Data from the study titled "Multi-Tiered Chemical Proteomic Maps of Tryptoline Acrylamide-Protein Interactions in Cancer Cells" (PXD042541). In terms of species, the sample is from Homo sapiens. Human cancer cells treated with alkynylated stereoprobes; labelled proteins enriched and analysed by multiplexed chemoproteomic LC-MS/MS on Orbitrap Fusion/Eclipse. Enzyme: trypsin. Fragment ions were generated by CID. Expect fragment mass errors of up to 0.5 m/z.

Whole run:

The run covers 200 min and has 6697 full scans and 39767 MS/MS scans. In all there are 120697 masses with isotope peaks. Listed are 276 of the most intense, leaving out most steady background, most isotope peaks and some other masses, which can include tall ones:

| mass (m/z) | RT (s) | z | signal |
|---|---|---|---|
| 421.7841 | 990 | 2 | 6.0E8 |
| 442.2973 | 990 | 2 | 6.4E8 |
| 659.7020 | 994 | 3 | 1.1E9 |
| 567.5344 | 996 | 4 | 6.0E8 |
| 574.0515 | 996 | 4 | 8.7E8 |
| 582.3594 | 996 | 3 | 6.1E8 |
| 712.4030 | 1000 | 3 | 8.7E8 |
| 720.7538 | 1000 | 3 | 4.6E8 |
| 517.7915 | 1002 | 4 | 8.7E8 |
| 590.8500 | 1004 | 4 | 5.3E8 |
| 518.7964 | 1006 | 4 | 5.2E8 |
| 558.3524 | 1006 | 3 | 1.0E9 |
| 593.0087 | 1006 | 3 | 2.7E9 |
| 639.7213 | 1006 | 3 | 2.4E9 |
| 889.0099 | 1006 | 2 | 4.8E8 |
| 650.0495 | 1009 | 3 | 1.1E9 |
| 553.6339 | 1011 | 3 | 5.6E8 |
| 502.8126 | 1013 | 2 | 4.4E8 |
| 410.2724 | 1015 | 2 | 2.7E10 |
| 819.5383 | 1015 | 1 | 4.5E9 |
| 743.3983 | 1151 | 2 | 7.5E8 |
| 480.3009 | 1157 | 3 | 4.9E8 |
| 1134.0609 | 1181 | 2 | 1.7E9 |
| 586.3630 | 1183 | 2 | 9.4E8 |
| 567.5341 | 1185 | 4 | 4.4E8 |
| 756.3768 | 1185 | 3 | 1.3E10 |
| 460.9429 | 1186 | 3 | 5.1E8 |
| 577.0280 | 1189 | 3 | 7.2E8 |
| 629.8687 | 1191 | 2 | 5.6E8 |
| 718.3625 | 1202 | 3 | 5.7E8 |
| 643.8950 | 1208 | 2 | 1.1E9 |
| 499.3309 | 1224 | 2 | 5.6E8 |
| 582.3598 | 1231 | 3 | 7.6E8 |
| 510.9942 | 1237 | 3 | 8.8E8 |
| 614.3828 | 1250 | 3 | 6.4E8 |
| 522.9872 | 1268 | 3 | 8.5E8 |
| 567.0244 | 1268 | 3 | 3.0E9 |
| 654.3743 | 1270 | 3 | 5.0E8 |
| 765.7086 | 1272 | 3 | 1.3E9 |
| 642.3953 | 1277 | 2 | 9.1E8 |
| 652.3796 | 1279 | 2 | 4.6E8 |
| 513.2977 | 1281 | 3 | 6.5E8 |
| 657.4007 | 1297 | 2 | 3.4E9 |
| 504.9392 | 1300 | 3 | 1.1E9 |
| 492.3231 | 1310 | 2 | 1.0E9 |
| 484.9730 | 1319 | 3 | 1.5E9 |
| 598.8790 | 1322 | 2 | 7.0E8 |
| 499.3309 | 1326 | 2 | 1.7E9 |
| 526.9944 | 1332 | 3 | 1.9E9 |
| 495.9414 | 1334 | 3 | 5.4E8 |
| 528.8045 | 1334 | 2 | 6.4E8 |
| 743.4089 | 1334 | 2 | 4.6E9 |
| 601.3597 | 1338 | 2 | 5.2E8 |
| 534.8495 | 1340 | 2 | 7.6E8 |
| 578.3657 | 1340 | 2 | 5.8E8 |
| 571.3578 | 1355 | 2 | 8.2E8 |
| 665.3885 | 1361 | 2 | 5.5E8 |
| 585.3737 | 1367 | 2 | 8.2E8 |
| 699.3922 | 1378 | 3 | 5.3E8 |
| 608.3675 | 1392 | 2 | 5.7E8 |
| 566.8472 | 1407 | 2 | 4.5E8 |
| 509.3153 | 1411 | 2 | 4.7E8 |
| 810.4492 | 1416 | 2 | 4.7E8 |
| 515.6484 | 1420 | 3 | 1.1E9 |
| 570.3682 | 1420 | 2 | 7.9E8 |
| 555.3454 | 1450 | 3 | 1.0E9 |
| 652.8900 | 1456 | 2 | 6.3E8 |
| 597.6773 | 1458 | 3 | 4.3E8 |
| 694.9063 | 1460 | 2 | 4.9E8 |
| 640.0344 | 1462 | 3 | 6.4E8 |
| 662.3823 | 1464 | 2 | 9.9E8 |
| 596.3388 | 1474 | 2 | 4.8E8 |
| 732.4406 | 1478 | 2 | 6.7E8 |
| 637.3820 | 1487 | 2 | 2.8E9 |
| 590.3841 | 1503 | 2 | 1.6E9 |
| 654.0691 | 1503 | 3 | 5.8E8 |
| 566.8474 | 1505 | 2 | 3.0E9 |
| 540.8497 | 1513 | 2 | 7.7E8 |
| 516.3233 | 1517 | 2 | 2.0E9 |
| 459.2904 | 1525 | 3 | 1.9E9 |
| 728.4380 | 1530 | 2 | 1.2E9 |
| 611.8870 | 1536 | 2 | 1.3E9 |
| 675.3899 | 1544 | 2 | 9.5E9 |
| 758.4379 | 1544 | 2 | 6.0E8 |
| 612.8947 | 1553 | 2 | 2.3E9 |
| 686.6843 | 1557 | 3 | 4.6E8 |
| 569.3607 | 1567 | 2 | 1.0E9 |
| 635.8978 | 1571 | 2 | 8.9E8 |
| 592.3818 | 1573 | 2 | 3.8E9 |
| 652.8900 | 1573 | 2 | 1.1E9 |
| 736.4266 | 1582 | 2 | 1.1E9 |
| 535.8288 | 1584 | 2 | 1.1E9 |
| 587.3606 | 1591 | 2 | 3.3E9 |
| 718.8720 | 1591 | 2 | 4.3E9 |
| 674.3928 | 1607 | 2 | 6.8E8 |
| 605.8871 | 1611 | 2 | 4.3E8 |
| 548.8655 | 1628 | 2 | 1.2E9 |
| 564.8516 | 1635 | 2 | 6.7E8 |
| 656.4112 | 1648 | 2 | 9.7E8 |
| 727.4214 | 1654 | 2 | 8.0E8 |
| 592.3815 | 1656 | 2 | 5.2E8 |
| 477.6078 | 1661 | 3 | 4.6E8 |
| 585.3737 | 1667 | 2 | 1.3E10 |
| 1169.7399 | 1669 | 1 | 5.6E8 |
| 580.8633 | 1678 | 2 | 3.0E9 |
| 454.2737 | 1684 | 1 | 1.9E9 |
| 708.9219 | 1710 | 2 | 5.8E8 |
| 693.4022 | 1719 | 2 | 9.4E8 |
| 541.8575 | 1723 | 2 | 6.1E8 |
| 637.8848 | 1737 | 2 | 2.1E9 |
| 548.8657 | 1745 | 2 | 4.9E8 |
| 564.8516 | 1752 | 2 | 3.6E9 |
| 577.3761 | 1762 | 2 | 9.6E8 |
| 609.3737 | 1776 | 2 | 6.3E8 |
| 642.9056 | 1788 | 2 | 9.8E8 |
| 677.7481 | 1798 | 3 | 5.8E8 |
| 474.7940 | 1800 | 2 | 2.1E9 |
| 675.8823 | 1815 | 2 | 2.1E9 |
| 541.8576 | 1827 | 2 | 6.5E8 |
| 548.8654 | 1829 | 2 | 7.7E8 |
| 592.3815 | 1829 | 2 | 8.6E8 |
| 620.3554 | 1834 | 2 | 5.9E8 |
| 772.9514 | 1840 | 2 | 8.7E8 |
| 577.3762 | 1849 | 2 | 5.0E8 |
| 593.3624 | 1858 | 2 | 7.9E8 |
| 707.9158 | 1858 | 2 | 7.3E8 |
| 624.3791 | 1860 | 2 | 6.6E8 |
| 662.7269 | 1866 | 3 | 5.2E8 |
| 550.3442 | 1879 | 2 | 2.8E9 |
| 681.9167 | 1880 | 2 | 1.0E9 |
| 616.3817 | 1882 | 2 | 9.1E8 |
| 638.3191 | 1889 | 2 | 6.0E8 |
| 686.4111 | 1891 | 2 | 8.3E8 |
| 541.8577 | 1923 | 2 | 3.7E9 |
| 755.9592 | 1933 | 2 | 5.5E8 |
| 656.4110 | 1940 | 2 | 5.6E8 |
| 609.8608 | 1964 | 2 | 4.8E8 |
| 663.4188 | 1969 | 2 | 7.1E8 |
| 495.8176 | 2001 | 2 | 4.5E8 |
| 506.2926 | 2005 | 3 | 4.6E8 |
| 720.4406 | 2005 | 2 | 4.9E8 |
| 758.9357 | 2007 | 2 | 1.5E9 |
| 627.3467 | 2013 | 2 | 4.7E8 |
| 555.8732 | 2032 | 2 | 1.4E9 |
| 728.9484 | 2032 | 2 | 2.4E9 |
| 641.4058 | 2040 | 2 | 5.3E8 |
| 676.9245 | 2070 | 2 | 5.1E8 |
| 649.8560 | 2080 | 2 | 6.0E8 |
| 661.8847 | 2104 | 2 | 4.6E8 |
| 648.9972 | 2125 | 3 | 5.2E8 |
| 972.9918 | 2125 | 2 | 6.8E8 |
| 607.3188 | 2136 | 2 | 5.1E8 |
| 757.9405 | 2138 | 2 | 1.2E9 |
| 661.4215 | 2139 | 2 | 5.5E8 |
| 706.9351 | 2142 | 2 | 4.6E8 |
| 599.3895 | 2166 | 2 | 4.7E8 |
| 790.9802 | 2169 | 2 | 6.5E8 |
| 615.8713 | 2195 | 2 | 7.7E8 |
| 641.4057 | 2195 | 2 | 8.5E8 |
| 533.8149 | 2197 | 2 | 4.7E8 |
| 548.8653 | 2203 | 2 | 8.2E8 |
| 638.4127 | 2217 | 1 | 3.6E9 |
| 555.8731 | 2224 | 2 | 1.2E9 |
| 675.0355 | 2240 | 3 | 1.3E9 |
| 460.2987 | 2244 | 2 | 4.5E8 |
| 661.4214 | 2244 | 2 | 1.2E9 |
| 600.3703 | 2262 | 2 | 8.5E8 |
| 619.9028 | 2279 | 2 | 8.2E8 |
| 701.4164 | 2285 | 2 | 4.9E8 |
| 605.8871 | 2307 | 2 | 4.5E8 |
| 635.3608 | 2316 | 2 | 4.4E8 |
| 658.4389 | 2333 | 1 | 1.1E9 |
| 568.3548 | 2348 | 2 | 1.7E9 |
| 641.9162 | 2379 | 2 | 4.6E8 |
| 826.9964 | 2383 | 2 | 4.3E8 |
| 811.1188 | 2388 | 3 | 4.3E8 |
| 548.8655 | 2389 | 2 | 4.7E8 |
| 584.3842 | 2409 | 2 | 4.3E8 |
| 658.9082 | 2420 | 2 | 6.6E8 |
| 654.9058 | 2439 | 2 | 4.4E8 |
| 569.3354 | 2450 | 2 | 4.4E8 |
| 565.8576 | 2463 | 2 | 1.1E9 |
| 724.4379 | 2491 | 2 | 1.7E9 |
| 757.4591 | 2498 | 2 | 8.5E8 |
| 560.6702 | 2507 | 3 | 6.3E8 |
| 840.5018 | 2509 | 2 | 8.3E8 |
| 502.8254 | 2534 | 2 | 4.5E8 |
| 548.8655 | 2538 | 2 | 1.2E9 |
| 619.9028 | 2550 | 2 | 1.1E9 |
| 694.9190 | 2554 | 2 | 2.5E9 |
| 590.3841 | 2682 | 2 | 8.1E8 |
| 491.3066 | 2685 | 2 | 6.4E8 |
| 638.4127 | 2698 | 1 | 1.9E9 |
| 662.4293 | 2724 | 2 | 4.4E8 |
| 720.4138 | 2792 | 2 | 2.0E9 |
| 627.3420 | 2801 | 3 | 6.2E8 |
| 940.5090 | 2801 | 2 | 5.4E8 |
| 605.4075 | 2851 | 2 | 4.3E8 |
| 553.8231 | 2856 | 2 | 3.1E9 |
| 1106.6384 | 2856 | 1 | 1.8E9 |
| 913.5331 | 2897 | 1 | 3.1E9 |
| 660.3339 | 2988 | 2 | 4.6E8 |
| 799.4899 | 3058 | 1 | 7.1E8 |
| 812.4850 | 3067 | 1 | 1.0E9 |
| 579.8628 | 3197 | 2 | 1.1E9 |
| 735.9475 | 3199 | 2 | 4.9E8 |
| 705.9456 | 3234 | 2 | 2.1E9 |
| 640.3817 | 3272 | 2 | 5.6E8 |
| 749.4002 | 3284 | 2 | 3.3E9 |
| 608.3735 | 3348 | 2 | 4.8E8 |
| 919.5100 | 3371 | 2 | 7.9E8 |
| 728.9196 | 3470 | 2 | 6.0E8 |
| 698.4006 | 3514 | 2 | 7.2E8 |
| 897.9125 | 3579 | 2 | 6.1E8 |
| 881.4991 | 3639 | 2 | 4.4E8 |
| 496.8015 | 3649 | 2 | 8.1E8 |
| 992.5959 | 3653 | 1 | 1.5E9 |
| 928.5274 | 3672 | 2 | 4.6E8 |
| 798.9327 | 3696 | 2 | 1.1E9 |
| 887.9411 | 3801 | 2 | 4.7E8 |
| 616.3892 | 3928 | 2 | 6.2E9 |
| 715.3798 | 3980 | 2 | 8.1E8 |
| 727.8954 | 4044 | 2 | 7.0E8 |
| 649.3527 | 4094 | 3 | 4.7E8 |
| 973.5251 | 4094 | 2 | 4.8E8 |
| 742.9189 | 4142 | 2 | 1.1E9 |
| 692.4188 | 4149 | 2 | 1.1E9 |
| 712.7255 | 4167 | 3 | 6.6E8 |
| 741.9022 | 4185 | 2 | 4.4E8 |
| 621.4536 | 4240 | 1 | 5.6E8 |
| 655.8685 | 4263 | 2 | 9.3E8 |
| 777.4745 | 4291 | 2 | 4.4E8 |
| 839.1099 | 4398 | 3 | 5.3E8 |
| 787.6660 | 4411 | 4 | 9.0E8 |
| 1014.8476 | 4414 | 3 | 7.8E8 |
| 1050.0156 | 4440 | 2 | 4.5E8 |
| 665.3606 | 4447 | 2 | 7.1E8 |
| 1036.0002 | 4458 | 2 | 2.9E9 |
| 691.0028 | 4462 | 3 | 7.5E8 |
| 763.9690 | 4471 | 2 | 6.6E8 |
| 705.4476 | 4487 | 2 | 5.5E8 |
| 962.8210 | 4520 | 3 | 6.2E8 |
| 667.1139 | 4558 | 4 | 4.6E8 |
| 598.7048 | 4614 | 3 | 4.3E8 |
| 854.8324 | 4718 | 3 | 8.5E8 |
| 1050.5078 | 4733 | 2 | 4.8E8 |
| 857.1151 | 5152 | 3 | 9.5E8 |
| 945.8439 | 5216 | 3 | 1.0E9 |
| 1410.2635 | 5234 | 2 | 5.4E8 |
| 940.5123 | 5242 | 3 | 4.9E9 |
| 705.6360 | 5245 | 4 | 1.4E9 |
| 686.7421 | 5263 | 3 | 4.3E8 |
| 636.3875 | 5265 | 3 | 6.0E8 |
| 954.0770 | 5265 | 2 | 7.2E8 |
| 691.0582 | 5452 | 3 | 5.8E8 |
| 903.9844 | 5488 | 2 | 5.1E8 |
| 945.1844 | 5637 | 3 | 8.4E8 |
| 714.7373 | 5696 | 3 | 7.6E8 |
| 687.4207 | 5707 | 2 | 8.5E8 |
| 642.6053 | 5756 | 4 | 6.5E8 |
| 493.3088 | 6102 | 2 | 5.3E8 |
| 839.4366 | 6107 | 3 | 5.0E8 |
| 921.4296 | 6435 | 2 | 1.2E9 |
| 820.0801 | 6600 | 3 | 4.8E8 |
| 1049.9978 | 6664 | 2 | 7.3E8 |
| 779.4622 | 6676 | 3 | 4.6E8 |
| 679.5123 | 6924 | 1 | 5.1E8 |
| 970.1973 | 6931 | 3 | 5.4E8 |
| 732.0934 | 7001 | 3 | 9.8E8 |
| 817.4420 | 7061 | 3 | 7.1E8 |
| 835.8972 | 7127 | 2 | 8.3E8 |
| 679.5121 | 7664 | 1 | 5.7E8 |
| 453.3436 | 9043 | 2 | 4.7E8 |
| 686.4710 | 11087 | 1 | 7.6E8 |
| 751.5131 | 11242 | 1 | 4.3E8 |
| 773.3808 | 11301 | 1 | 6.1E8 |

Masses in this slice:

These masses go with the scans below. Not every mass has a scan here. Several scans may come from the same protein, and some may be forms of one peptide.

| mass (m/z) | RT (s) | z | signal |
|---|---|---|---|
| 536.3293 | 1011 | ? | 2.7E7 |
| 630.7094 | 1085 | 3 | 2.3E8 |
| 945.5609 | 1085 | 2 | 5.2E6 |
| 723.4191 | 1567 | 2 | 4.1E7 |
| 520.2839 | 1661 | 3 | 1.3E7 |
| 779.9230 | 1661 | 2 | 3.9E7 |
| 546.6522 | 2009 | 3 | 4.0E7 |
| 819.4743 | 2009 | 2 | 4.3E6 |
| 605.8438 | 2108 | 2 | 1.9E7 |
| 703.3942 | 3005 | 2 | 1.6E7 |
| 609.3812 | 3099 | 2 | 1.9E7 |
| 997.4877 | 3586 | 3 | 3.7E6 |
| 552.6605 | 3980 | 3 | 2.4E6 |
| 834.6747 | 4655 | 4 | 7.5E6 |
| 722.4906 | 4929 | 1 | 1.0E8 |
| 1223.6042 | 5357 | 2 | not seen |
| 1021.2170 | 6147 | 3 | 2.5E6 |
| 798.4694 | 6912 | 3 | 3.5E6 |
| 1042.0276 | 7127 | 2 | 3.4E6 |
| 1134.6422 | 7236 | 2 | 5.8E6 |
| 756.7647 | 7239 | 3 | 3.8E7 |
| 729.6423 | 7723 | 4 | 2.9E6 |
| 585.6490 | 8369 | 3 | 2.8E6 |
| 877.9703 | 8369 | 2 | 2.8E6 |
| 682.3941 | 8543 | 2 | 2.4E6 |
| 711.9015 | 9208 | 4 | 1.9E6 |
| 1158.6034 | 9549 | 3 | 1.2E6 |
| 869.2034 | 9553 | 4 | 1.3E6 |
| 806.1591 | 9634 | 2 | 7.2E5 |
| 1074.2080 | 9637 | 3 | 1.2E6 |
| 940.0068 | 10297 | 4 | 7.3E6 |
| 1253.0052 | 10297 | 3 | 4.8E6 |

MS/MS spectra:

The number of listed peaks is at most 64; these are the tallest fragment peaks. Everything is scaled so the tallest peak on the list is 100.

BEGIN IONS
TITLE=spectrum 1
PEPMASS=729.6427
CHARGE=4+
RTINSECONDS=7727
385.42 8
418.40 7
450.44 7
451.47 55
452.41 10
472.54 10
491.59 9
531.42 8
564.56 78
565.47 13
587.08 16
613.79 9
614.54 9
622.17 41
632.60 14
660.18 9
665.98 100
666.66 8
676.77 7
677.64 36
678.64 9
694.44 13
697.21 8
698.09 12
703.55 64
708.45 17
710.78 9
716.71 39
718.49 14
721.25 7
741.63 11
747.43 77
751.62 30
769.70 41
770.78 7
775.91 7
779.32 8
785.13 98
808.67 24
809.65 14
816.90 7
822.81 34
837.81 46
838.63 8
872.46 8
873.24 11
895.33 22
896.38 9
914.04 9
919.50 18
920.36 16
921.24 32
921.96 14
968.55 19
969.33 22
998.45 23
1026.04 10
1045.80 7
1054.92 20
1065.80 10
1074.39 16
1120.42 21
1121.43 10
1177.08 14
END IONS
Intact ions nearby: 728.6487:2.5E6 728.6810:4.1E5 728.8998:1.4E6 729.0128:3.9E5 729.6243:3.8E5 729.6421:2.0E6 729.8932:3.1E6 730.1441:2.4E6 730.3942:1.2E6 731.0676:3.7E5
Candidate peptides:
1) (+304.21)-AQVLYVSGNSAEVFFVDYGNK(+304.21) - 0.80
2) none of these - 0.20
Assigned peaks: 451.47: y1, 622.17: y3, 785.13: y4, 969.33: y15²⁺, 698.09: b11²⁺, 1065.80: b7 or b17²⁺, 452.41: y1+i

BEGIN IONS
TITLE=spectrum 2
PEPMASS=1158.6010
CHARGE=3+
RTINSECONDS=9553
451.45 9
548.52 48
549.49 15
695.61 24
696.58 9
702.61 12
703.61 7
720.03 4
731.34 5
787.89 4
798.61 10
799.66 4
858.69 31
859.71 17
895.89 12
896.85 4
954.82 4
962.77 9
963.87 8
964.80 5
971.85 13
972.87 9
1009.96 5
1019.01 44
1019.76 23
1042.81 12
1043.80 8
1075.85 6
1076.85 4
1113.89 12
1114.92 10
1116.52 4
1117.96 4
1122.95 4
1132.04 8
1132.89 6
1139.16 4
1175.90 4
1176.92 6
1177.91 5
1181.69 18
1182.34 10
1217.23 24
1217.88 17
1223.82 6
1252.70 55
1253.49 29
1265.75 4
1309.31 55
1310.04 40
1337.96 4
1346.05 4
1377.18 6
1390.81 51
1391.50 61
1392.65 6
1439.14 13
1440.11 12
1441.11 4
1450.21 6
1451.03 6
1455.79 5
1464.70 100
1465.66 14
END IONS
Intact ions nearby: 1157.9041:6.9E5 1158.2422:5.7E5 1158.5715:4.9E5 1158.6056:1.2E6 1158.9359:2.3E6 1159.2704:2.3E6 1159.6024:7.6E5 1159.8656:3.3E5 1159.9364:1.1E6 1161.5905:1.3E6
Candidate peptides:
1) (+304.21)-HLGADGVYLDDLTDMDPEVAALYFPK(+304.21) - 0.98
Assigned peaks: 451.45: y1, 548.52: y2, 695.61: y3, 858.69: y4, 971.85: y5, 1042.81: y6, 1113.89: y7, 1439.14: y10, 720.03: y10²⁺, 1310.04: y20²⁺, 798.61: b5, 895.89: b14²⁺, 549.49: y2+i, 696.58: y3+i, 799.66: b5+i, 859.71: y4+i, 972.87: y5+i, 1043.80: y6+i, 1114.92: y7+i, 1440.11: y10+i

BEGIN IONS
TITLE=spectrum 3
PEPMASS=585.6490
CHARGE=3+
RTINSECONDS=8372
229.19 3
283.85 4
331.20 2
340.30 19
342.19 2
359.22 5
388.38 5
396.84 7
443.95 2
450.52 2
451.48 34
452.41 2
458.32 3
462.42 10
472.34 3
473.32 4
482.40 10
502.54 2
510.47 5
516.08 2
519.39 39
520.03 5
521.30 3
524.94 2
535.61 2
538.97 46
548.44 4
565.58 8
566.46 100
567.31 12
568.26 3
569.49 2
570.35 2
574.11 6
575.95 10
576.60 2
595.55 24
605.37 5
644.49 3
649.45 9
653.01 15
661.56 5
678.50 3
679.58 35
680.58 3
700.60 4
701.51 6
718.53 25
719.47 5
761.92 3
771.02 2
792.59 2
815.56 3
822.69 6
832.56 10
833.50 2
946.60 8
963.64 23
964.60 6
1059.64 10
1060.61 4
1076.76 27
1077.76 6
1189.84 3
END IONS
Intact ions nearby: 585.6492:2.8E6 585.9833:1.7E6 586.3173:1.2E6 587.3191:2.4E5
Candidate peptides:
1) (+304.21)-MENYSFLDK(+304.21) - 0.85
2) none of these - 0.15
Assigned peaks: 451.48: y1, 566.46: y2, 679.58: y3, 1076.76: y6, 565.58: b2, 1189.84: b7, 595.55: b7²⁺, 653.01: b8²⁺, 340.30: y3²⁺ or b3²⁺, 538.97: y6²⁺ or b6²⁺, 1059.64: b6-NH3 or y6-NH3, 452.41: y1+i, 567.31: y2+i, 680.58: y3+i, 1077.76: y6+i

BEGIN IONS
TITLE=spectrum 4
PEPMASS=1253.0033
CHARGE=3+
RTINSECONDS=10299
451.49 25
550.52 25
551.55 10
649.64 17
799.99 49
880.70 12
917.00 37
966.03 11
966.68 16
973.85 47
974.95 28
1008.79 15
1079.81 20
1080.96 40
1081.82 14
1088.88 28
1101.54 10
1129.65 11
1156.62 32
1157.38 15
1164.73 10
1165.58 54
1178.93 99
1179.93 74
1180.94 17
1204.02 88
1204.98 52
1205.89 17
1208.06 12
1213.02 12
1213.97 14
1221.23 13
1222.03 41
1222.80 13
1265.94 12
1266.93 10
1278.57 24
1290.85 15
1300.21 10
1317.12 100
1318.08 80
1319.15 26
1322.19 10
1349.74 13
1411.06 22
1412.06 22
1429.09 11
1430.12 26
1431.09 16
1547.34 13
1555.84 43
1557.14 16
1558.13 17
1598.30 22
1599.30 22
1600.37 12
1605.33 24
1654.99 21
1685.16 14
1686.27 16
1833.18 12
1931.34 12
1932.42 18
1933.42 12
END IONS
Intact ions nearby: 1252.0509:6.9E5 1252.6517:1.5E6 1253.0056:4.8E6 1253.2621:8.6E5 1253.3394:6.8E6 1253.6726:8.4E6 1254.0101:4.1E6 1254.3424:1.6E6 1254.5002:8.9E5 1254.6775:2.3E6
Candidate peptides:
1) (+304.21)-DAFLEQAVSYQQFVDNPAIIDDPNLVVK(+304.21) - 0.99
Assigned peaks: 451.49: y1, 550.52: y2, 649.64: y3, 973.85: y6, 1088.88: y7, 1204.02: y8, 1317.12: y9, 1430.12: y10, 1598.30: y12, 1101.54: y17²⁺, 1165.58: y18²⁺, 880.70: b5, 1008.79: b6, 1079.81: b7, 1178.93: b8, 1265.94: b9, 1429.09: b10, 1557.14: b11, 1685.16: b12, 1931.34: b14, 966.03: b14²⁺, 1080.96: b16²⁺, 1164.73: b18²⁺, 1221.23: b19²⁺, 1411.06: b10-H2O, 1412.06: y10-H2O or b10-NH3, 551.55: y2+i, 974.95: y6+i, 1179.93: b8+i, 1204.98: y8+i, 1266.93: b9+i, 1318.08: y9+i, 1431.09: y10+i, 1558.13: b11+i, 1599.30: y12+i, 1686.27: b12+i

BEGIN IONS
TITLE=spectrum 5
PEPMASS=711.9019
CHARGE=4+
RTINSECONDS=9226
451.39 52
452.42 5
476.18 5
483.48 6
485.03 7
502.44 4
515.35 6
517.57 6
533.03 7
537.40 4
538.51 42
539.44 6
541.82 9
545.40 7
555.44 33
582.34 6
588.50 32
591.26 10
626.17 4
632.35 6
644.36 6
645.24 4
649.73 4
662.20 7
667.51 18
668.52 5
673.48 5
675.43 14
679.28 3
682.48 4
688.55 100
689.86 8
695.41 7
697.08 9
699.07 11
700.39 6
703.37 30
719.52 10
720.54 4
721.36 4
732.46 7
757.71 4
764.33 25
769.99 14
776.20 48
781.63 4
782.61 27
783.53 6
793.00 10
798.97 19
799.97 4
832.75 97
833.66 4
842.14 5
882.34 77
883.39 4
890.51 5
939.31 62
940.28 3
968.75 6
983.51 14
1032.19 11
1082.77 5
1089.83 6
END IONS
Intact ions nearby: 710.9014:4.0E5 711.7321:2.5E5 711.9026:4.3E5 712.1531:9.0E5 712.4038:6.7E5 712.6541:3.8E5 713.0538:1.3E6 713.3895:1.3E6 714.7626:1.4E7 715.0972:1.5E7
Candidate peptides:
1) (+304.21)-IK(+304.21)DDLEDLIVNWDESK(+304.21) - 0.99
Assigned peaks: 451.39: y1, 538.51: y2, 667.51: y3, 782.61: y4, 968.75: y5, 1082.77: y6, 541.82: y6²⁺, 719.52: b7²⁺, 776.20: b8²⁺, 832.75: b9²⁺, 882.34: b10²⁺, 939.31: b11²⁺, 1032.19: b12²⁺, 1089.83: b13²⁺, 452.42: y1+i, 539.44: y2+i, 668.52: y3+i, 783.53: y4+i

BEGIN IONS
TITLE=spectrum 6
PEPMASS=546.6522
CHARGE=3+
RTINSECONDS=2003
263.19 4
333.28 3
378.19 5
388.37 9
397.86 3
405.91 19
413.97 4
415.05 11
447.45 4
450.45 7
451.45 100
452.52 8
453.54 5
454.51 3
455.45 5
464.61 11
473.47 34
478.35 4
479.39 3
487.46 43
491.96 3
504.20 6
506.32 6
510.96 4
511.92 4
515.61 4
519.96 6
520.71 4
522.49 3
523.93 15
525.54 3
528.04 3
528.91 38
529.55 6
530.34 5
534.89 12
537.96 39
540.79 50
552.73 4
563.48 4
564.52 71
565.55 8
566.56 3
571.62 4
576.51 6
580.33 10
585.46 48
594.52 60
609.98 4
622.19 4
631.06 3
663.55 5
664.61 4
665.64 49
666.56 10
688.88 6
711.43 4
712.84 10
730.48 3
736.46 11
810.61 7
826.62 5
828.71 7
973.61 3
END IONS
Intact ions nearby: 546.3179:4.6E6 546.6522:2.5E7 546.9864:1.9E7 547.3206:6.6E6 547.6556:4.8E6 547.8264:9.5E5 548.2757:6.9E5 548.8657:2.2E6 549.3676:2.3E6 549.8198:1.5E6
Candidate peptides:
1) FDDK(+304.21)YTLK(+304.21) - 0.98
Assigned peaks: 451.45: y1, 564.52: y2, 665.64: y3, 828.71: y4, 415.05: y4²⁺, 631.06: y5²⁺, 263.19: b2, 378.19: b3, 810.61: b4, 973.61: b5, 487.46: b5²⁺, 537.96: b6²⁺, 594.52: b7²⁺, 528.91: b6-H2O²⁺, 585.46: b7-H2O²⁺, 405.91: b4²⁺ or y4-H2O²⁺, 540.79: parent-H2O³⁺, 452.52: y1+i, 565.55: y2+i, 666.56: y3+i

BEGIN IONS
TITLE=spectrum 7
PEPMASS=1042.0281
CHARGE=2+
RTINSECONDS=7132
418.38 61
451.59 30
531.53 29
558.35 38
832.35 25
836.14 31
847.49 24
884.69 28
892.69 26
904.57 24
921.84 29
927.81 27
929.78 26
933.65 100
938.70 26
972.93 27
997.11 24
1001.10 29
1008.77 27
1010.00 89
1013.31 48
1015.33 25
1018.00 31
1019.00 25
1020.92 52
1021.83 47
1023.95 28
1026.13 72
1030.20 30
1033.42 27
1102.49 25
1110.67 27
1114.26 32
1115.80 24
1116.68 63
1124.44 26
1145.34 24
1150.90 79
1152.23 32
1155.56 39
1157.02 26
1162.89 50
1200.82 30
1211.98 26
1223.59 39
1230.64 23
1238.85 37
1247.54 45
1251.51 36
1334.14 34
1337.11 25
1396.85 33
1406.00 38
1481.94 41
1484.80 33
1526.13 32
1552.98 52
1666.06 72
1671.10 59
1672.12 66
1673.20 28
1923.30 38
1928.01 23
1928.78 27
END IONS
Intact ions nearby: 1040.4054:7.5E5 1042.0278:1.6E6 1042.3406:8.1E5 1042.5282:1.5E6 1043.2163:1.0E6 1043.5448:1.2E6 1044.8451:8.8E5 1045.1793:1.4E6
Candidate peptides:
1) (+304.21)-LIFNENDFVEGYYR - 0.99
Assigned peaks: 558.35: y4, 933.65: y7, 1162.89: y9, 1406.00: y11, 1552.98: y12, 1666.06: y13, 418.38: b1, 531.53: b2, 921.84: b5, 1150.90: b7, 1396.85: b9, 1526.13: b10, 904.57: b5-NH3, 1033.42: parent-H2O²⁺

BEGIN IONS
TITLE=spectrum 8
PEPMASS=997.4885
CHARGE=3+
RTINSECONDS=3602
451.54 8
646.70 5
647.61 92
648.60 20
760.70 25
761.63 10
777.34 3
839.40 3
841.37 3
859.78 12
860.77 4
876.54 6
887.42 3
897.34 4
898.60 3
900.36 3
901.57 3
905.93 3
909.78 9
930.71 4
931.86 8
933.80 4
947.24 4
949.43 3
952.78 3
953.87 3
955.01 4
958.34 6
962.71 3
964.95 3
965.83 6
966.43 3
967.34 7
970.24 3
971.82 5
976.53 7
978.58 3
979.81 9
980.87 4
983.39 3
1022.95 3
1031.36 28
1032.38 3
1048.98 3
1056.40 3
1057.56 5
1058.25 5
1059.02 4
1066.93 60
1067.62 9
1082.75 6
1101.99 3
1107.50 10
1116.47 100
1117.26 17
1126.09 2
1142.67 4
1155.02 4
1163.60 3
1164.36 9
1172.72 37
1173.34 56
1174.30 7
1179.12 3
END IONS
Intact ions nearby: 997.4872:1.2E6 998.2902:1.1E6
Candidate peptides:
1) SGGGSC(+57.02)GGGGSYSASSSSSAAAAAGAAVLPVK(+304.21) - 0.60
2) none of these - 0.40
Assigned peaks: 451.54: y1, 647.61: y3, 760.70: y4, 859.78: y5, 930.71: y6, 1142.67: b14, 1031.36: b26²⁺, 1066.93: b27²⁺, 1172.72: b29²⁺, 648.60: y3+i, 761.63: y4+i, 860.77: y5+i

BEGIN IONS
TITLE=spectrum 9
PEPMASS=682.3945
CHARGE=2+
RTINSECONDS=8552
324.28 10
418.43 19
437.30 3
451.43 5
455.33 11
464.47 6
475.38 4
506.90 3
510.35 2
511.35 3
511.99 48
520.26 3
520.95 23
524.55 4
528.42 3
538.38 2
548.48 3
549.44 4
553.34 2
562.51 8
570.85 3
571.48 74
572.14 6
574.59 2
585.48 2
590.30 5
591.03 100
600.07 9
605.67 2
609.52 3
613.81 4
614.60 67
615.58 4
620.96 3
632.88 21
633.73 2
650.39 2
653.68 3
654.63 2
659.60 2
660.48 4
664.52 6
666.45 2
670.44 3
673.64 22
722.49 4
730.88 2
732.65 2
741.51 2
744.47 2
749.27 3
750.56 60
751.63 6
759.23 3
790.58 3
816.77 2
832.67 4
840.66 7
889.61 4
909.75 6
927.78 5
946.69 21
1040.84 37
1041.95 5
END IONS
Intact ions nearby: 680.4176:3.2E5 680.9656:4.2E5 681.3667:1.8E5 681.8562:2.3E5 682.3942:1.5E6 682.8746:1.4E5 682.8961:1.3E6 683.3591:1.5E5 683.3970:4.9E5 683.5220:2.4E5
Candidate peptides:
1) (+304.21)-LPVPESITGF - 0.99
Assigned peaks: 324.28: y3, 524.55: y5, 750.56: y7, 946.69: y9, 418.43: b1, 614.60: b3, 840.66: b5, 927.78: b6, 1040.84: b7, 909.75: b6-H2O, 673.64: parent-H2O²⁺, 615.58: b3+i, 751.63: y7+i, 1041.95: b7+i

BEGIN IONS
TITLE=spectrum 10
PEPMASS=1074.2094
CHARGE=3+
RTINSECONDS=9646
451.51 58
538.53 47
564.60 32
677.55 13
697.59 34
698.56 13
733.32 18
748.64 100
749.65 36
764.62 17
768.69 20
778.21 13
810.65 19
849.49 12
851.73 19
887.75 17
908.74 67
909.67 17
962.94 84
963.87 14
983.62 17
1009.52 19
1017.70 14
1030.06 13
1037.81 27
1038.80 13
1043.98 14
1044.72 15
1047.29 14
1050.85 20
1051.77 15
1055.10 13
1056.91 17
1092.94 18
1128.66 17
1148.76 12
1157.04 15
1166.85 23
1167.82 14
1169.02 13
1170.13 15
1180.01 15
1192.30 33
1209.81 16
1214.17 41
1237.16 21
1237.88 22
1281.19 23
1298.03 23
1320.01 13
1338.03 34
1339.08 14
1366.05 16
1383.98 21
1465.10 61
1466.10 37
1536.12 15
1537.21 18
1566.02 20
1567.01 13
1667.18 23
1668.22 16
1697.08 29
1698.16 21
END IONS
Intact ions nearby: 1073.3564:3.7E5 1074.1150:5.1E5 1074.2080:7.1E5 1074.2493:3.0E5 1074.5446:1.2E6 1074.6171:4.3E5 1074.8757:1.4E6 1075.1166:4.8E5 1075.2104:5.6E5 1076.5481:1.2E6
Candidate peptides:
1) (+304.21)-LQLLDGEYEVAMQEMEEC(+57.02)PISK(+304.21) - 0.99
Assigned peaks: 451.51: y1, 538.53: y2, 748.64: y4, 908.74: y5, 1037.81: y6, 1166.85: y7, 1298.03: y8, 778.21: y10²⁺, 887.75: b5, 1366.05: b9, 1465.10: b10, 1536.12: b11, 768.69: b11²⁺, 1667.18: b12, 962.94: b14²⁺, 1092.94: b16²⁺, 1056.91: b7-NH3, 1237.16: b18²⁺ or b8, 1338.03: y20²⁺ or a9, 749.65: y4+i, 909.67: y5+i, 1038.80: y6+i, 1466.10: b10+i, 1668.22: b12+i

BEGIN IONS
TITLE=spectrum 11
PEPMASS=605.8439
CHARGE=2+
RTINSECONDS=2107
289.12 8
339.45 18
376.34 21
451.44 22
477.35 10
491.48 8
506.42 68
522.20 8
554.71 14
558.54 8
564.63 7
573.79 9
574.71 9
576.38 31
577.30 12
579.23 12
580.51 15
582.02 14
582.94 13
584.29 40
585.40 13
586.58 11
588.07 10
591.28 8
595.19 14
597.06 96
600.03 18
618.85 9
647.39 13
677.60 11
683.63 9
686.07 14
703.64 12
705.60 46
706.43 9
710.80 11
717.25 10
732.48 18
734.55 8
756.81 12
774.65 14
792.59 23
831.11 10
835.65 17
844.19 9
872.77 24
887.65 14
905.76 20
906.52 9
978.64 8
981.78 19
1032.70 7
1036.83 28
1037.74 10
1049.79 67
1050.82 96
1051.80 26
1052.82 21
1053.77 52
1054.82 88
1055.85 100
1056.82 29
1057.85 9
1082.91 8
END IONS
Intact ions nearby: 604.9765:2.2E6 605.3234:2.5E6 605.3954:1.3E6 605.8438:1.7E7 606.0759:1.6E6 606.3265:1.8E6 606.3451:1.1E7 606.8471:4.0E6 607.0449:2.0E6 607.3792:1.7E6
Candidate peptides:
1) (+304.21)-ATVESIMR - 0.99
Assigned peaks: 506.42: y4, 734.55: y6, 835.65: y7, 376.34: b1, 477.35: b2, 576.38: b3, 705.60: b4, 792.59: b5, 905.76: b6, 1036.83: b7, 289.12: y2-NH3, 558.54: b3-H2O, 774.65: b5-H2O, 887.65: b6-H2O, 597.06: parent-H2O²⁺, 577.30: b3+i, 706.43: b4+i, 1037.74: b7+i

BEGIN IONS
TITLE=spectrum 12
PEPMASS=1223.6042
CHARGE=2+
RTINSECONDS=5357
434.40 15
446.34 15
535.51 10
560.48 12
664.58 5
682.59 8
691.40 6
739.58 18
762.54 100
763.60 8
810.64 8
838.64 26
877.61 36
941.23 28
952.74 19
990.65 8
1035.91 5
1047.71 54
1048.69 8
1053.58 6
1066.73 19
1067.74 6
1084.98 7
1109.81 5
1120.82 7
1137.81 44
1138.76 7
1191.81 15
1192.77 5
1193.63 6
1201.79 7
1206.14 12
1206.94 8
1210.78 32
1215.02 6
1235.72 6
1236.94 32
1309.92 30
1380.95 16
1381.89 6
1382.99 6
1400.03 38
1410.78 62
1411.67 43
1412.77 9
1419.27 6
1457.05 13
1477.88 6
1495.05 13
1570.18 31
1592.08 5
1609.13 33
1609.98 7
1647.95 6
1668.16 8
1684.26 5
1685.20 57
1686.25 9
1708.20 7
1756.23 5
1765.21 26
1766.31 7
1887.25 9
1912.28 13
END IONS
Candidate peptides:
1) (+304.21)-ETFGVNNAVYGIDAMNPSSR - 0.99
Assigned peaks: 446.34: y4, 560.48: y5, 762.54: y7, 877.61: y8, 990.65: y9, 1047.71: y10, 1210.78: y11, 1309.92: y12, 1380.95: y13, 1495.05: y14, 1609.13: y15, 1708.20: y16, 1765.21: y17, 1912.28: y18, 434.40: b1, 535.51: b2, 682.59: b3, 739.58: b4, 838.64: b5, 952.74: b6, 1066.73: b7, 1137.81: b8, 1236.94: b9, 1400.03: b10, 1457.05: b11, 1570.18: b12, 1685.20: b13, 1756.23: b14, 1887.25: b15, 1193.63: y11-NH3, 1477.88: y14-NH3, 1592.08: y15-NH3, 664.58: b3-H2O, 1120.82: b8-NH3, 1668.16: b13-NH3, 810.64: a5, 1109.81: a8, 1215.02: parent-H2O²⁺, 763.60: y7+i, 1067.74: b7+i, 1138.76: b8+i, 1609.98: y15+i, 1686.25: b13+i, 1766.31: y17+i

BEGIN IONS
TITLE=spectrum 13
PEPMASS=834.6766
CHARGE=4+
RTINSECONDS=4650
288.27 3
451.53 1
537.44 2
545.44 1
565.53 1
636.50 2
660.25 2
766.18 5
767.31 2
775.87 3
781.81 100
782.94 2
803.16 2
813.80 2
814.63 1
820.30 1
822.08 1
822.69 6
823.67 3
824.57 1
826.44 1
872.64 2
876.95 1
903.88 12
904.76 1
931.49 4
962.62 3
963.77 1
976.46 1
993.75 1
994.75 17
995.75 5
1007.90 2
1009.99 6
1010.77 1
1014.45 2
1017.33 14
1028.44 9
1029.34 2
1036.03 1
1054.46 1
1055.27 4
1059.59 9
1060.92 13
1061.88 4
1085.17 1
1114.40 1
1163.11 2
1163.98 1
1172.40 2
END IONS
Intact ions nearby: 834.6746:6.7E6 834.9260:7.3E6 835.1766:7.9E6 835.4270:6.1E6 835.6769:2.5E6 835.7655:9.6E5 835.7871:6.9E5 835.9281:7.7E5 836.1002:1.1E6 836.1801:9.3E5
Candidate peptides:
1) (+304.21)-FLAADGDPARPDGSWTFAQRPTEQELR - 0.99
Assigned peaks: 288.27: y2, 872.64: y7, 1028.44: y8, 903.88: y15²⁺, 781.81: y20³⁺, 962.62: y26³⁺, 822.69: b5, 994.75: b7, 766.18: b12²⁺, 1055.27: b17²⁺, 537.44: a2, 823.67: b5+i, 995.75: b7+i, 1029.34: y8+i

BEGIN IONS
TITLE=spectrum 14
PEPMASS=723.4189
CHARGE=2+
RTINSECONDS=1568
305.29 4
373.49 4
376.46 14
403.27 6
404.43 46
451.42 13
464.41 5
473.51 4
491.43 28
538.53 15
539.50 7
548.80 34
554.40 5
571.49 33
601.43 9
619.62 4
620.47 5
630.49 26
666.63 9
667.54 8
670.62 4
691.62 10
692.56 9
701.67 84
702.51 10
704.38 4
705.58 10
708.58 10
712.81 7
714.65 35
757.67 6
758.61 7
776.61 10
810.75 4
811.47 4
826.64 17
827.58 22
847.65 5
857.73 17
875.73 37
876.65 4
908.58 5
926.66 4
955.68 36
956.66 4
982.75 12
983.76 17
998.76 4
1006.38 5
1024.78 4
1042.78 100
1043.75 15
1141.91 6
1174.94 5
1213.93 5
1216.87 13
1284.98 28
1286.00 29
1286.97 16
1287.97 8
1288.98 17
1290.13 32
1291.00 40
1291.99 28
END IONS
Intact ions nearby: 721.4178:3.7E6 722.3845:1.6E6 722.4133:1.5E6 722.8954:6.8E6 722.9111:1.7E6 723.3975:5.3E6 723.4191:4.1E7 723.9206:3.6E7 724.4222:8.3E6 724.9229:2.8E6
Candidate peptides:
1) (+304.21)-VSPTSVPTTPR - 0.99
Assigned peaks: 373.49: y3, 571.49: y5, 670.62: y6, 757.67: y7, 955.68: y9, 1042.78: y10, 404.43: b1, 491.43: b2, 776.61: b5, 875.73: b6, 1174.94: b9, 554.40: y5-NH3, 1024.78: y10-H2O, 473.51: b2-H2O, 758.61: b5-H2O, 857.73: b6-H2O, 376.46: a1, 847.65: a6, 714.65: parent-H2O²⁺, 876.65: b6+i, 956.66: y9+i, 1043.75: y10+i

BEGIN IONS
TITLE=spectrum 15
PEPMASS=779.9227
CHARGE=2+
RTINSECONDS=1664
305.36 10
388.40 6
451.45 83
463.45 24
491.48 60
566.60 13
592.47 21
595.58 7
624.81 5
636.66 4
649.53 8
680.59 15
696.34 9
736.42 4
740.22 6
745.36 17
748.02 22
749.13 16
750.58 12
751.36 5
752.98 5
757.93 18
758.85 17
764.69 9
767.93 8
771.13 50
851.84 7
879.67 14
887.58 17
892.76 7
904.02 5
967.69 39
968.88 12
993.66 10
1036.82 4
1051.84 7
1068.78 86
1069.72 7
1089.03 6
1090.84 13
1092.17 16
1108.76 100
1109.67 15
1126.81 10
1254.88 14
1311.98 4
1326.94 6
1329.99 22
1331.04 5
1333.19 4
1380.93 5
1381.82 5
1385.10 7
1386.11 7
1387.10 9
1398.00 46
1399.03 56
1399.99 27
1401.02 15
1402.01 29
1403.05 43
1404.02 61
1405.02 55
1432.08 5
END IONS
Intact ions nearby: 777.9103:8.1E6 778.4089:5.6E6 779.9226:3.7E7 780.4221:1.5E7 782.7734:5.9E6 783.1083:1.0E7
Candidate peptides:
1) (+304.21)-WTGETNDK(+304.21) - 0.99
Assigned peaks: 451.45: y1, 566.60: y2, 680.59: y3, 967.69: y6, 1068.78: y7, 491.48: b1, 592.47: b2, 649.53: b3, 879.67: b5, 993.66: b6, 1108.76: b7, 892.76: y5-H2O, 463.45: a1, 750.58: a4, 771.13: parent-H2O²⁺, 968.88: y6+i, 1069.72: y7+i, 1109.67: b7+i

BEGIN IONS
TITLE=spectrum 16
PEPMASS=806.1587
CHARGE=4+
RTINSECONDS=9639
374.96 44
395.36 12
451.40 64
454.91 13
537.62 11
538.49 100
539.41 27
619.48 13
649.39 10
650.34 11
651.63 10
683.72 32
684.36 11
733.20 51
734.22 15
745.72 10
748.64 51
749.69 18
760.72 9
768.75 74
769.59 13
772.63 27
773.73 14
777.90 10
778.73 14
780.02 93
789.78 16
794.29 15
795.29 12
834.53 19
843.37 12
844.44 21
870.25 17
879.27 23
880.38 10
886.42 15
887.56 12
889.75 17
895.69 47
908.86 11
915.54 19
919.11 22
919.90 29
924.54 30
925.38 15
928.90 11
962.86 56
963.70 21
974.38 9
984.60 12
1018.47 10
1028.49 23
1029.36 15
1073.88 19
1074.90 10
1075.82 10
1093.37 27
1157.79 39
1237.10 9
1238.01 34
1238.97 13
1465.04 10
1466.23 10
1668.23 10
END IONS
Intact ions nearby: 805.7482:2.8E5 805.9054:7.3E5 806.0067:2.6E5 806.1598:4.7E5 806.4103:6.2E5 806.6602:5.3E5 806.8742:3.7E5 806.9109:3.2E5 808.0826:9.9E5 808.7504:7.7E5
Candidate peptides:
1) (+304.21)-LQLLDGEYEVAMQEMEEC(+57.02)PISK(+304.21) with an M+1 precursor - 0.60
2) (+304.21)-LQ(+0.98)LLDGEYEVAMQEMEEC(+57.02)PISK(+304.21) - 0.35
A deamidated peptide is hard to tell from a heavier isotope of the unmodified one.
Assigned peaks, taking the likeliest candidate: 451.40: y1, 538.49: y2, 651.63: y3, 748.64: y4, 374.96: y4²⁺, 454.91: y5²⁺, 843.37: y11²⁺, 879.27: y12²⁺, 928.90: y13²⁺, 772.63: b4, 1073.88: b7, 537.62: b7²⁺, 683.72: b9²⁺, 1465.04: b10, 733.20: b10²⁺, 768.75: b11²⁺, 962.86: b14²⁺, 1237.10: b18²⁺, 539.41: y2+i, 749.69: y4+i, 773.73: b4+i, 1466.23: b10+i

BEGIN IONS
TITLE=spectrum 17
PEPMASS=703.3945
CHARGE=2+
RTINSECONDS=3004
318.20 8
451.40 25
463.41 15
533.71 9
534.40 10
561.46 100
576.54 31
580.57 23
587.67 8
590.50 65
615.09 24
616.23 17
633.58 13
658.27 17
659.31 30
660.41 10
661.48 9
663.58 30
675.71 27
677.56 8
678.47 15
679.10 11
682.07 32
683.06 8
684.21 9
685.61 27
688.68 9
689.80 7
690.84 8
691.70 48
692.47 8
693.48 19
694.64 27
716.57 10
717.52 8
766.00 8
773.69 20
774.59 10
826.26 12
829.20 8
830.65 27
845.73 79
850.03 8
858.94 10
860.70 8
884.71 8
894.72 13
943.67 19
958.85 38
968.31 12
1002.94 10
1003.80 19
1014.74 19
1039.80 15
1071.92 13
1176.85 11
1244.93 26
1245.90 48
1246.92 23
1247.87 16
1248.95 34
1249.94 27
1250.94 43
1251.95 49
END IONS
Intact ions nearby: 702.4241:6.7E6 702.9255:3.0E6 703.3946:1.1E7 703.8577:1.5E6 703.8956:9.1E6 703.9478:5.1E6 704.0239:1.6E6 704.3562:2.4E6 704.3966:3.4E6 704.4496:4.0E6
Candidate peptides:
1) (+304.21)-SALGPDIIC(+57.02)R - 0.99
Assigned peaks: 561.46: y4, 773.69: y6, 830.65: y7, 943.67: y8, 1014.74: y9, 463.41: b2, 576.54: b3, 633.58: b4, 845.73: b6, 958.85: b7, 1071.92: b8, 694.64: parent-H2O²⁺, 774.59: y6+i

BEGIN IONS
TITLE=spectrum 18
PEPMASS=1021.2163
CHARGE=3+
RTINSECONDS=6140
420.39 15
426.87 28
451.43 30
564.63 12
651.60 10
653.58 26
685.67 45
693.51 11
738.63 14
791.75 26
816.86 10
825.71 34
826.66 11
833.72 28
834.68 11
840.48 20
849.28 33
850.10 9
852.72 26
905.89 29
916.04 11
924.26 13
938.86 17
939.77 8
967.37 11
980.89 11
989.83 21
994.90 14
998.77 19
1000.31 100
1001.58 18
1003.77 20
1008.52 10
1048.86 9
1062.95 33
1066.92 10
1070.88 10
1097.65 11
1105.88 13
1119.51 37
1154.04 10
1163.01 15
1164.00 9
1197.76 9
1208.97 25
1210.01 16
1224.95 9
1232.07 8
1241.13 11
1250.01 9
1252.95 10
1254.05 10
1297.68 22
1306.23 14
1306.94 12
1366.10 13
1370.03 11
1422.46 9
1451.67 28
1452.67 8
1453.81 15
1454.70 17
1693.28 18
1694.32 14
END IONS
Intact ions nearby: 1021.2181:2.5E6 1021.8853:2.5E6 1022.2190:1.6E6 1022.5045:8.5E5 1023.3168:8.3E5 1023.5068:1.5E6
Candidate peptides:
1) (+304.21)-K(+304.21)DPTGM(+15.99)DPDDIWQLSSSLK(+304.21) - 0.99
Assigned peaks: 451.43: y1, 564.63: y2, 651.60: y3, 738.63: y4, 825.71: y5, 938.86: y6, 1066.92: y7, 1252.95: y8, 1366.10: y9, 1693.28: y12, 1105.88: y17²⁺, 852.72: b2, 426.87: b2²⁺, 1370.03: b7, 685.67: b7²⁺, 791.75: b9²⁺, 849.28: b10²⁺, 905.89: b11²⁺, 998.77: b12²⁺, 1062.95: b13²⁺, 1119.51: b14²⁺, 1163.01: b15²⁺, 1250.01: b17²⁺, 1306.23: b18²⁺, 989.83: b12-H2O²⁺, 826.66: y5+i, 939.77: y6+i, 1254.05: y8+i, 1694.32: y12+i

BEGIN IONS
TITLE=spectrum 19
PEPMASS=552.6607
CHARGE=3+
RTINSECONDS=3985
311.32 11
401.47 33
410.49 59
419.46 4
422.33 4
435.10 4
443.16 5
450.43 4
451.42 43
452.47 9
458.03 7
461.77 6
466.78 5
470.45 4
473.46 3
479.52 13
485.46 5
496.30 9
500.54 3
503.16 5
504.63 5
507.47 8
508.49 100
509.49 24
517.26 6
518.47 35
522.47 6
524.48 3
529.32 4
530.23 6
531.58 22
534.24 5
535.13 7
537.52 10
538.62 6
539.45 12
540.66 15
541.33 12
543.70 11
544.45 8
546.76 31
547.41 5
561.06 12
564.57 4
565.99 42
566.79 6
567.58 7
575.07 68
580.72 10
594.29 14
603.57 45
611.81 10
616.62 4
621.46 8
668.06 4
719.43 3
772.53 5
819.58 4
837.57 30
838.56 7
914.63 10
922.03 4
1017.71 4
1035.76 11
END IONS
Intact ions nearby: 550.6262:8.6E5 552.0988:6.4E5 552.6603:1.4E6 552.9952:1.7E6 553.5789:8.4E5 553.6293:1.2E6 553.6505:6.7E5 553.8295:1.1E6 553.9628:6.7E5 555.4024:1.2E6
Candidate peptides:
1) SDTLGHILPTLGK(+304.21) - 0.30
2) none of these - 0.70
Assigned peaks: 451.42: y1, 508.49: y2, 621.46: y3, 311.32: y3²⁺, 837.57: b8, 419.46: b8²⁺, 1035.76: b10, 518.47: b10²⁺, 575.07: b11²⁺, 565.99: b11-H2O²⁺, 410.49: y5²⁺ or b8-H2O²⁺, 603.57: b12²⁺ or y3-H2O, 546.76: parent-H2O³⁺, 452.47: y1+i, 509.49: y2+i, 838.56: b8+i

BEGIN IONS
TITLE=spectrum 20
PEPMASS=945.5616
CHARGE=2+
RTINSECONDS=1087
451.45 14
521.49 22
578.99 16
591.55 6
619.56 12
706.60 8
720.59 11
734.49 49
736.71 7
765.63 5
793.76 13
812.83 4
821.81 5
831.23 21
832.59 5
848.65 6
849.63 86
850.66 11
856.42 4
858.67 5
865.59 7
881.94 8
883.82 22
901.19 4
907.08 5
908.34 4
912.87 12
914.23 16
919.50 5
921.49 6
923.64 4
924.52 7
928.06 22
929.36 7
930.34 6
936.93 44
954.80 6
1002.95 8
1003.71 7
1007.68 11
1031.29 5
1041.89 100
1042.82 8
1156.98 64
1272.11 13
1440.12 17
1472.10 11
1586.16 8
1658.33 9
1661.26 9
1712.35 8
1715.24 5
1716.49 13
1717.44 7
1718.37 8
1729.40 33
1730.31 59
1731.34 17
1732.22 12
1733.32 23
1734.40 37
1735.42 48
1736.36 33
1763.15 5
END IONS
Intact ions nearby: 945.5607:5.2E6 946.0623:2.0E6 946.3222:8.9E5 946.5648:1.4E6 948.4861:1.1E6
Candidate peptides:
1) (+304.21)-NSLDDSAK(+304.21)K(+304.21) - 0.99
Assigned peaks: 451.45: y1, 883.82: y2, 954.80: y3, 1041.89: y4, 521.49: y4²⁺, 1156.98: y5, 578.99: y5²⁺, 1272.11: y6, 1472.10: y8, 736.71: y8²⁺, 619.56: b3, 734.49: b4, 849.63: b5, 1007.68: b7, 1440.12: b8, 720.59: b8²⁺, 832.59: b5-NH3, 919.50: b6-NH3, 591.55: a3, 706.60: a4, 936.93: parent-H2O²⁺, 850.66: b5+i, 1042.82: y4+i

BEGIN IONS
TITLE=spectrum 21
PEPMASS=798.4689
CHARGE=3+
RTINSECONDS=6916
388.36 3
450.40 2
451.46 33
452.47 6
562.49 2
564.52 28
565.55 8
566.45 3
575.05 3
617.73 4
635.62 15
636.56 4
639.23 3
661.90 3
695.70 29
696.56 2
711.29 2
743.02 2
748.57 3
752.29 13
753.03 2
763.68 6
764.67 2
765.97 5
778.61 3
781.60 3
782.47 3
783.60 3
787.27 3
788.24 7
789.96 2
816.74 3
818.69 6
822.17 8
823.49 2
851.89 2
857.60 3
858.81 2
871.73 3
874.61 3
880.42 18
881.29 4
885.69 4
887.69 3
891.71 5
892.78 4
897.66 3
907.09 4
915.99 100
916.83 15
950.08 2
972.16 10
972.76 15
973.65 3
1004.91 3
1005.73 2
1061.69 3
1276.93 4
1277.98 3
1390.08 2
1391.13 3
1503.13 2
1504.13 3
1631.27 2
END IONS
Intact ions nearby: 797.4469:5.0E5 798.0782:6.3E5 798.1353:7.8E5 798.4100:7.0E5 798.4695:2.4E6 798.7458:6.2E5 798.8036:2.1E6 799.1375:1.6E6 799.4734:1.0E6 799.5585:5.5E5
Candidate peptides:
1) (+304.21)-EITGINDTQILQQALK(+304.21) - 0.99
Assigned peaks: 451.46: y1, 564.52: y2, 635.62: y3, 763.68: y4, 891.71: y5, 1004.91: y6, 818.69: b5, 575.05: b8²⁺, 1276.93: b9, 695.70: b10²⁺, 1503.13: b11, 752.29: b11²⁺, 880.42: b13²⁺, 915.99: b14²⁺, 972.16: b15²⁺, 452.47: y1+i, 565.55: y2+i, 636.56: y3+i, 764.67: y4+i, 892.78: y5+i, 1005.73: y6+i, 1277.98: b9+i

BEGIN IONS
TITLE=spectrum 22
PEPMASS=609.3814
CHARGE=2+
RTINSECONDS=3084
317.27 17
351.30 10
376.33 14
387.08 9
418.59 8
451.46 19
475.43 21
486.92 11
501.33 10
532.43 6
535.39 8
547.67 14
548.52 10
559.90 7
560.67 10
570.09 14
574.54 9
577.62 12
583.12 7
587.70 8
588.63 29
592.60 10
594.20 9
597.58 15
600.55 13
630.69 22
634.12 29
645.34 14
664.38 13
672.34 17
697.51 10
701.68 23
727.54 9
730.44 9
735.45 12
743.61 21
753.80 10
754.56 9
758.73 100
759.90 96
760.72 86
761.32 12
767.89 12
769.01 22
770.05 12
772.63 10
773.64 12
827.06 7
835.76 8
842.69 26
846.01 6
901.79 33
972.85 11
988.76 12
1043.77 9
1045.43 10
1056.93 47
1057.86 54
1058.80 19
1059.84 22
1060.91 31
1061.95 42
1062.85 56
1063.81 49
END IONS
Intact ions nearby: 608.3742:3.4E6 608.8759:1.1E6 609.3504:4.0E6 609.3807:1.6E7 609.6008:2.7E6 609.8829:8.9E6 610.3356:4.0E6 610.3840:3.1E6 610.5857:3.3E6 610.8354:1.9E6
Candidate peptides:
1) (+304.21)-AVLLAEAAR - 0.99
Assigned peaks: 317.27: y3, 630.69: y6, 743.61: y7, 842.69: y8, 376.33: b1, 475.43: b2, 588.63: b3, 701.68: b4, 772.63: b5, 901.79: b6, 972.85: b7, 1043.77: b8, 560.67: a3, 600.55: parent-H2O²⁺

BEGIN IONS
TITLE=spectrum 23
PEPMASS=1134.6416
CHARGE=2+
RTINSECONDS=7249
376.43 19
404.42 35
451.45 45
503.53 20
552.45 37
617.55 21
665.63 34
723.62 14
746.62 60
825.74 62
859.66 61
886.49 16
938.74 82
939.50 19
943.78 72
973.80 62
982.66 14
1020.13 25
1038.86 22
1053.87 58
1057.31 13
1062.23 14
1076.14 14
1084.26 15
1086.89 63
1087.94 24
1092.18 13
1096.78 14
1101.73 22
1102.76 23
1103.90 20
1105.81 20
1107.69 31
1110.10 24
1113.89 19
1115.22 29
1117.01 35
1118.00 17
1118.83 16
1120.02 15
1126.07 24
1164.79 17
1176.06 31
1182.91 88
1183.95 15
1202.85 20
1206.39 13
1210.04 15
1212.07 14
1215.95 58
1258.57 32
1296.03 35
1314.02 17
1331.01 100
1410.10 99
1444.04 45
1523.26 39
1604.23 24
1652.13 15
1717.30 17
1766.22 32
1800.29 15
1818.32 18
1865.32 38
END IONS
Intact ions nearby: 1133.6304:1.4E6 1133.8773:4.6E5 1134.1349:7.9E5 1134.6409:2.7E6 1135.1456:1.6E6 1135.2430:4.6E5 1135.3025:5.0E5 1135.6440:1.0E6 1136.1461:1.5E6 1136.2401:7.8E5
Candidate peptides:
1) (+304.21)-VVNEINIEDLC(+57.02)LTK(+304.21) - 0.99
Assigned peaks: 451.45: y1, 552.45: y2, 665.63: y3, 825.74: y4, 938.74: y5, 1053.87: y6, 1182.91: y7, 1296.03: y8, 1410.10: y9, 1523.26: y10, 1652.13: y11, 1766.22: y12, 1865.32: y13, 404.42: b1, 503.53: b2, 617.55: b3, 746.62: b4, 859.66: b5, 973.80: b6, 1086.89: b7, 1215.95: b8, 1331.01: b9, 1444.04: b10, 1604.23: b11, 1717.30: b12, 1818.32: b13, 1164.79: y7-H2O, 1314.02: b9-NH3, 1800.29: b13-H2O, 376.43: a1, 1126.07: parent-H2O²⁺, 1087.94: b7+i, 1183.95: y7+i

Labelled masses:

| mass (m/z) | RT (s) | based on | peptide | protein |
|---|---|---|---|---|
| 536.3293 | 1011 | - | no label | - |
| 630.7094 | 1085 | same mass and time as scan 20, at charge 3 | (+304.21)-NSLDDSAK(+304.21)K(+304.21) | SPCS2 |
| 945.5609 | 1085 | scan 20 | (+304.21)-NSLDDSAK(+304.21)K(+304.21) | SPCS2 |
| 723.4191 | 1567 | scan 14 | (+304.21)-VSPTSVPTTPR | SREBF2 |
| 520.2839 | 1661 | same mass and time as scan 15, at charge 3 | (+304.21)-WTGETNDK(+304.21) | SUZ12 |
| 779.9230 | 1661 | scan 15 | (+304.21)-WTGETNDK(+304.21) | SUZ12 |
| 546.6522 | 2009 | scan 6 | FDDK(+304.21)YTLK(+304.21) | SPCS2 |
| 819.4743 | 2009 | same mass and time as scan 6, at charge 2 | FDDK(+304.21)YTLK(+304.21) | SPCS2 |
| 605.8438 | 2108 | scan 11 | (+304.21)-ATVESIMR | LPIN1 |
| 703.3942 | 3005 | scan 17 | (+304.21)-SALGPDIIC(+57.02)R | SREBF2 |
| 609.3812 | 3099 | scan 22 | (+304.21)-AVLLAEAAR | SREBF2 |
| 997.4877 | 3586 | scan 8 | SGGGSC(+57.02)GGGGSYSASSSSSAAAAAGAAVLPVK(+304.21) (uncertain) | SUZ12, if the peptide is right |
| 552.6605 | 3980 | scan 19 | SDTLGHILPTLGK(+304.21) (only a guess) | LPIN1, if the peptide is right |
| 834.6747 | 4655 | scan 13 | (+304.21)-FLAADGDPARPDGSWTFAQRPTEQELR | ABT1 |
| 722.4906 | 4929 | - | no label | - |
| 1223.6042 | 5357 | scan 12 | (+304.21)-ETFGVNNAVYGIDAMNPSSR | EIF3J |
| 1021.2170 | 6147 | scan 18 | (+304.21)-K(+304.21)DPTGM(+15.99)DPDDIWQLSSSLK(+304.21) | SPCS2 |
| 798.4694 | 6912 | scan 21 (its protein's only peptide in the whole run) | (+304.21)-EITGINDTQILQQALK(+304.21) | USP25 (rests on one peptide) |
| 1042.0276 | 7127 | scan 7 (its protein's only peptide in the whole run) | (+304.21)-LIFNENDFVEGYYR | CSGALNACT2 (rests on one peptide) |
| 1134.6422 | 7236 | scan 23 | (+304.21)-VVNEINIEDLC(+57.02)LTK(+304.21) | CISD2 |
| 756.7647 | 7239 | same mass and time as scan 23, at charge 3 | (+304.21)-VVNEINIEDLC(+57.02)LTK(+304.21) | CISD2 |
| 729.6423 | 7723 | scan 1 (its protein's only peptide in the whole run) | (+304.21)-AQVLYVSGNSAEVFFVDYGNK(+304.21) (uncertain) | TDRD9, if the peptide is right (rests on one peptide) |
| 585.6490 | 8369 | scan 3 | (+304.21)-MENYSFLDK(+304.21) | MCTS1 |
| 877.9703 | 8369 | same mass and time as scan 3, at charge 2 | (+304.21)-MENYSFLDK(+304.21) | MCTS1 |
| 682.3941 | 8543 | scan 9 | (+304.21)-LPVPESITGF | CISD2 |
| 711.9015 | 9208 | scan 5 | (+304.21)-IK(+304.21)DDLEDLIVNWDESK(+304.21) | ECT2 |
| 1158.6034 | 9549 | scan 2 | (+304.21)-HLGADGVYLDDLTDMDPEVAALYFPK(+304.21) | LPIN1 |
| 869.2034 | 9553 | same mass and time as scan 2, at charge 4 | (+304.21)-HLGADGVYLDDLTDMDPEVAALYFPK(+304.21) | LPIN1 |
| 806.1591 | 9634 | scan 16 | (+304.21)-LQLLDGEYEVAMQEMEEC(+57.02)PISK(+304.21) with an M+1 precursor (uncertain) | SUZ12 |
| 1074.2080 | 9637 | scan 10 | (+304.21)-LQLLDGEYEVAMQEMEEC(+57.02)PISK(+304.21) | SUZ12 |
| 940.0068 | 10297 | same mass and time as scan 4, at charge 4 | (+304.21)-DAFLEQAVSYQQFVDNPAIIDDPNLVVK(+304.21) | LPIN1 |
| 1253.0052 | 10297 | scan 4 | (+304.21)-DAFLEQAVSYQQFVDNPAIIDDPNLVVK(+304.21) | LPIN1 |

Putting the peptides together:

- Scans 2, 4 and 11: 3 peptides of Phosphatidate phosphatase LPIN1 (LPIN1, Q14693). These scans cover residues 391-416, 481-508 and 536-543 of its 890 residues. Scan 19 may belong here too.
- Scans 6, 18 and 20: 3 peptides of Signal peptidase complex subunit 2 (SPCS2, Q15005). These scans cover residues 58-66, 146-164 and 166-173 of its 226 residues.
- Scans 9 and 23: 2 peptides of CDGSH iron-sulfur domain-containing protein 2 (CISD2, Q8N5K1). These scans cover residues 21-30 and 82-95 of its 135 residues.
- Scans 10, 15 and 16: 2 peptides of Polycomb protein SUZ12 (SUZ12, Q15022). These scans cover residues 308-329 and 361-368 of its 739 residues. Scan 8 may belong here too.
- Scans 14, 17 and 22: 3 peptides of Sterol regulatory element-binding protein 2 (SREBF2, Q12772). These scans cover residues 116-126, 866-875 and 1103-1111 of its 1141 residues.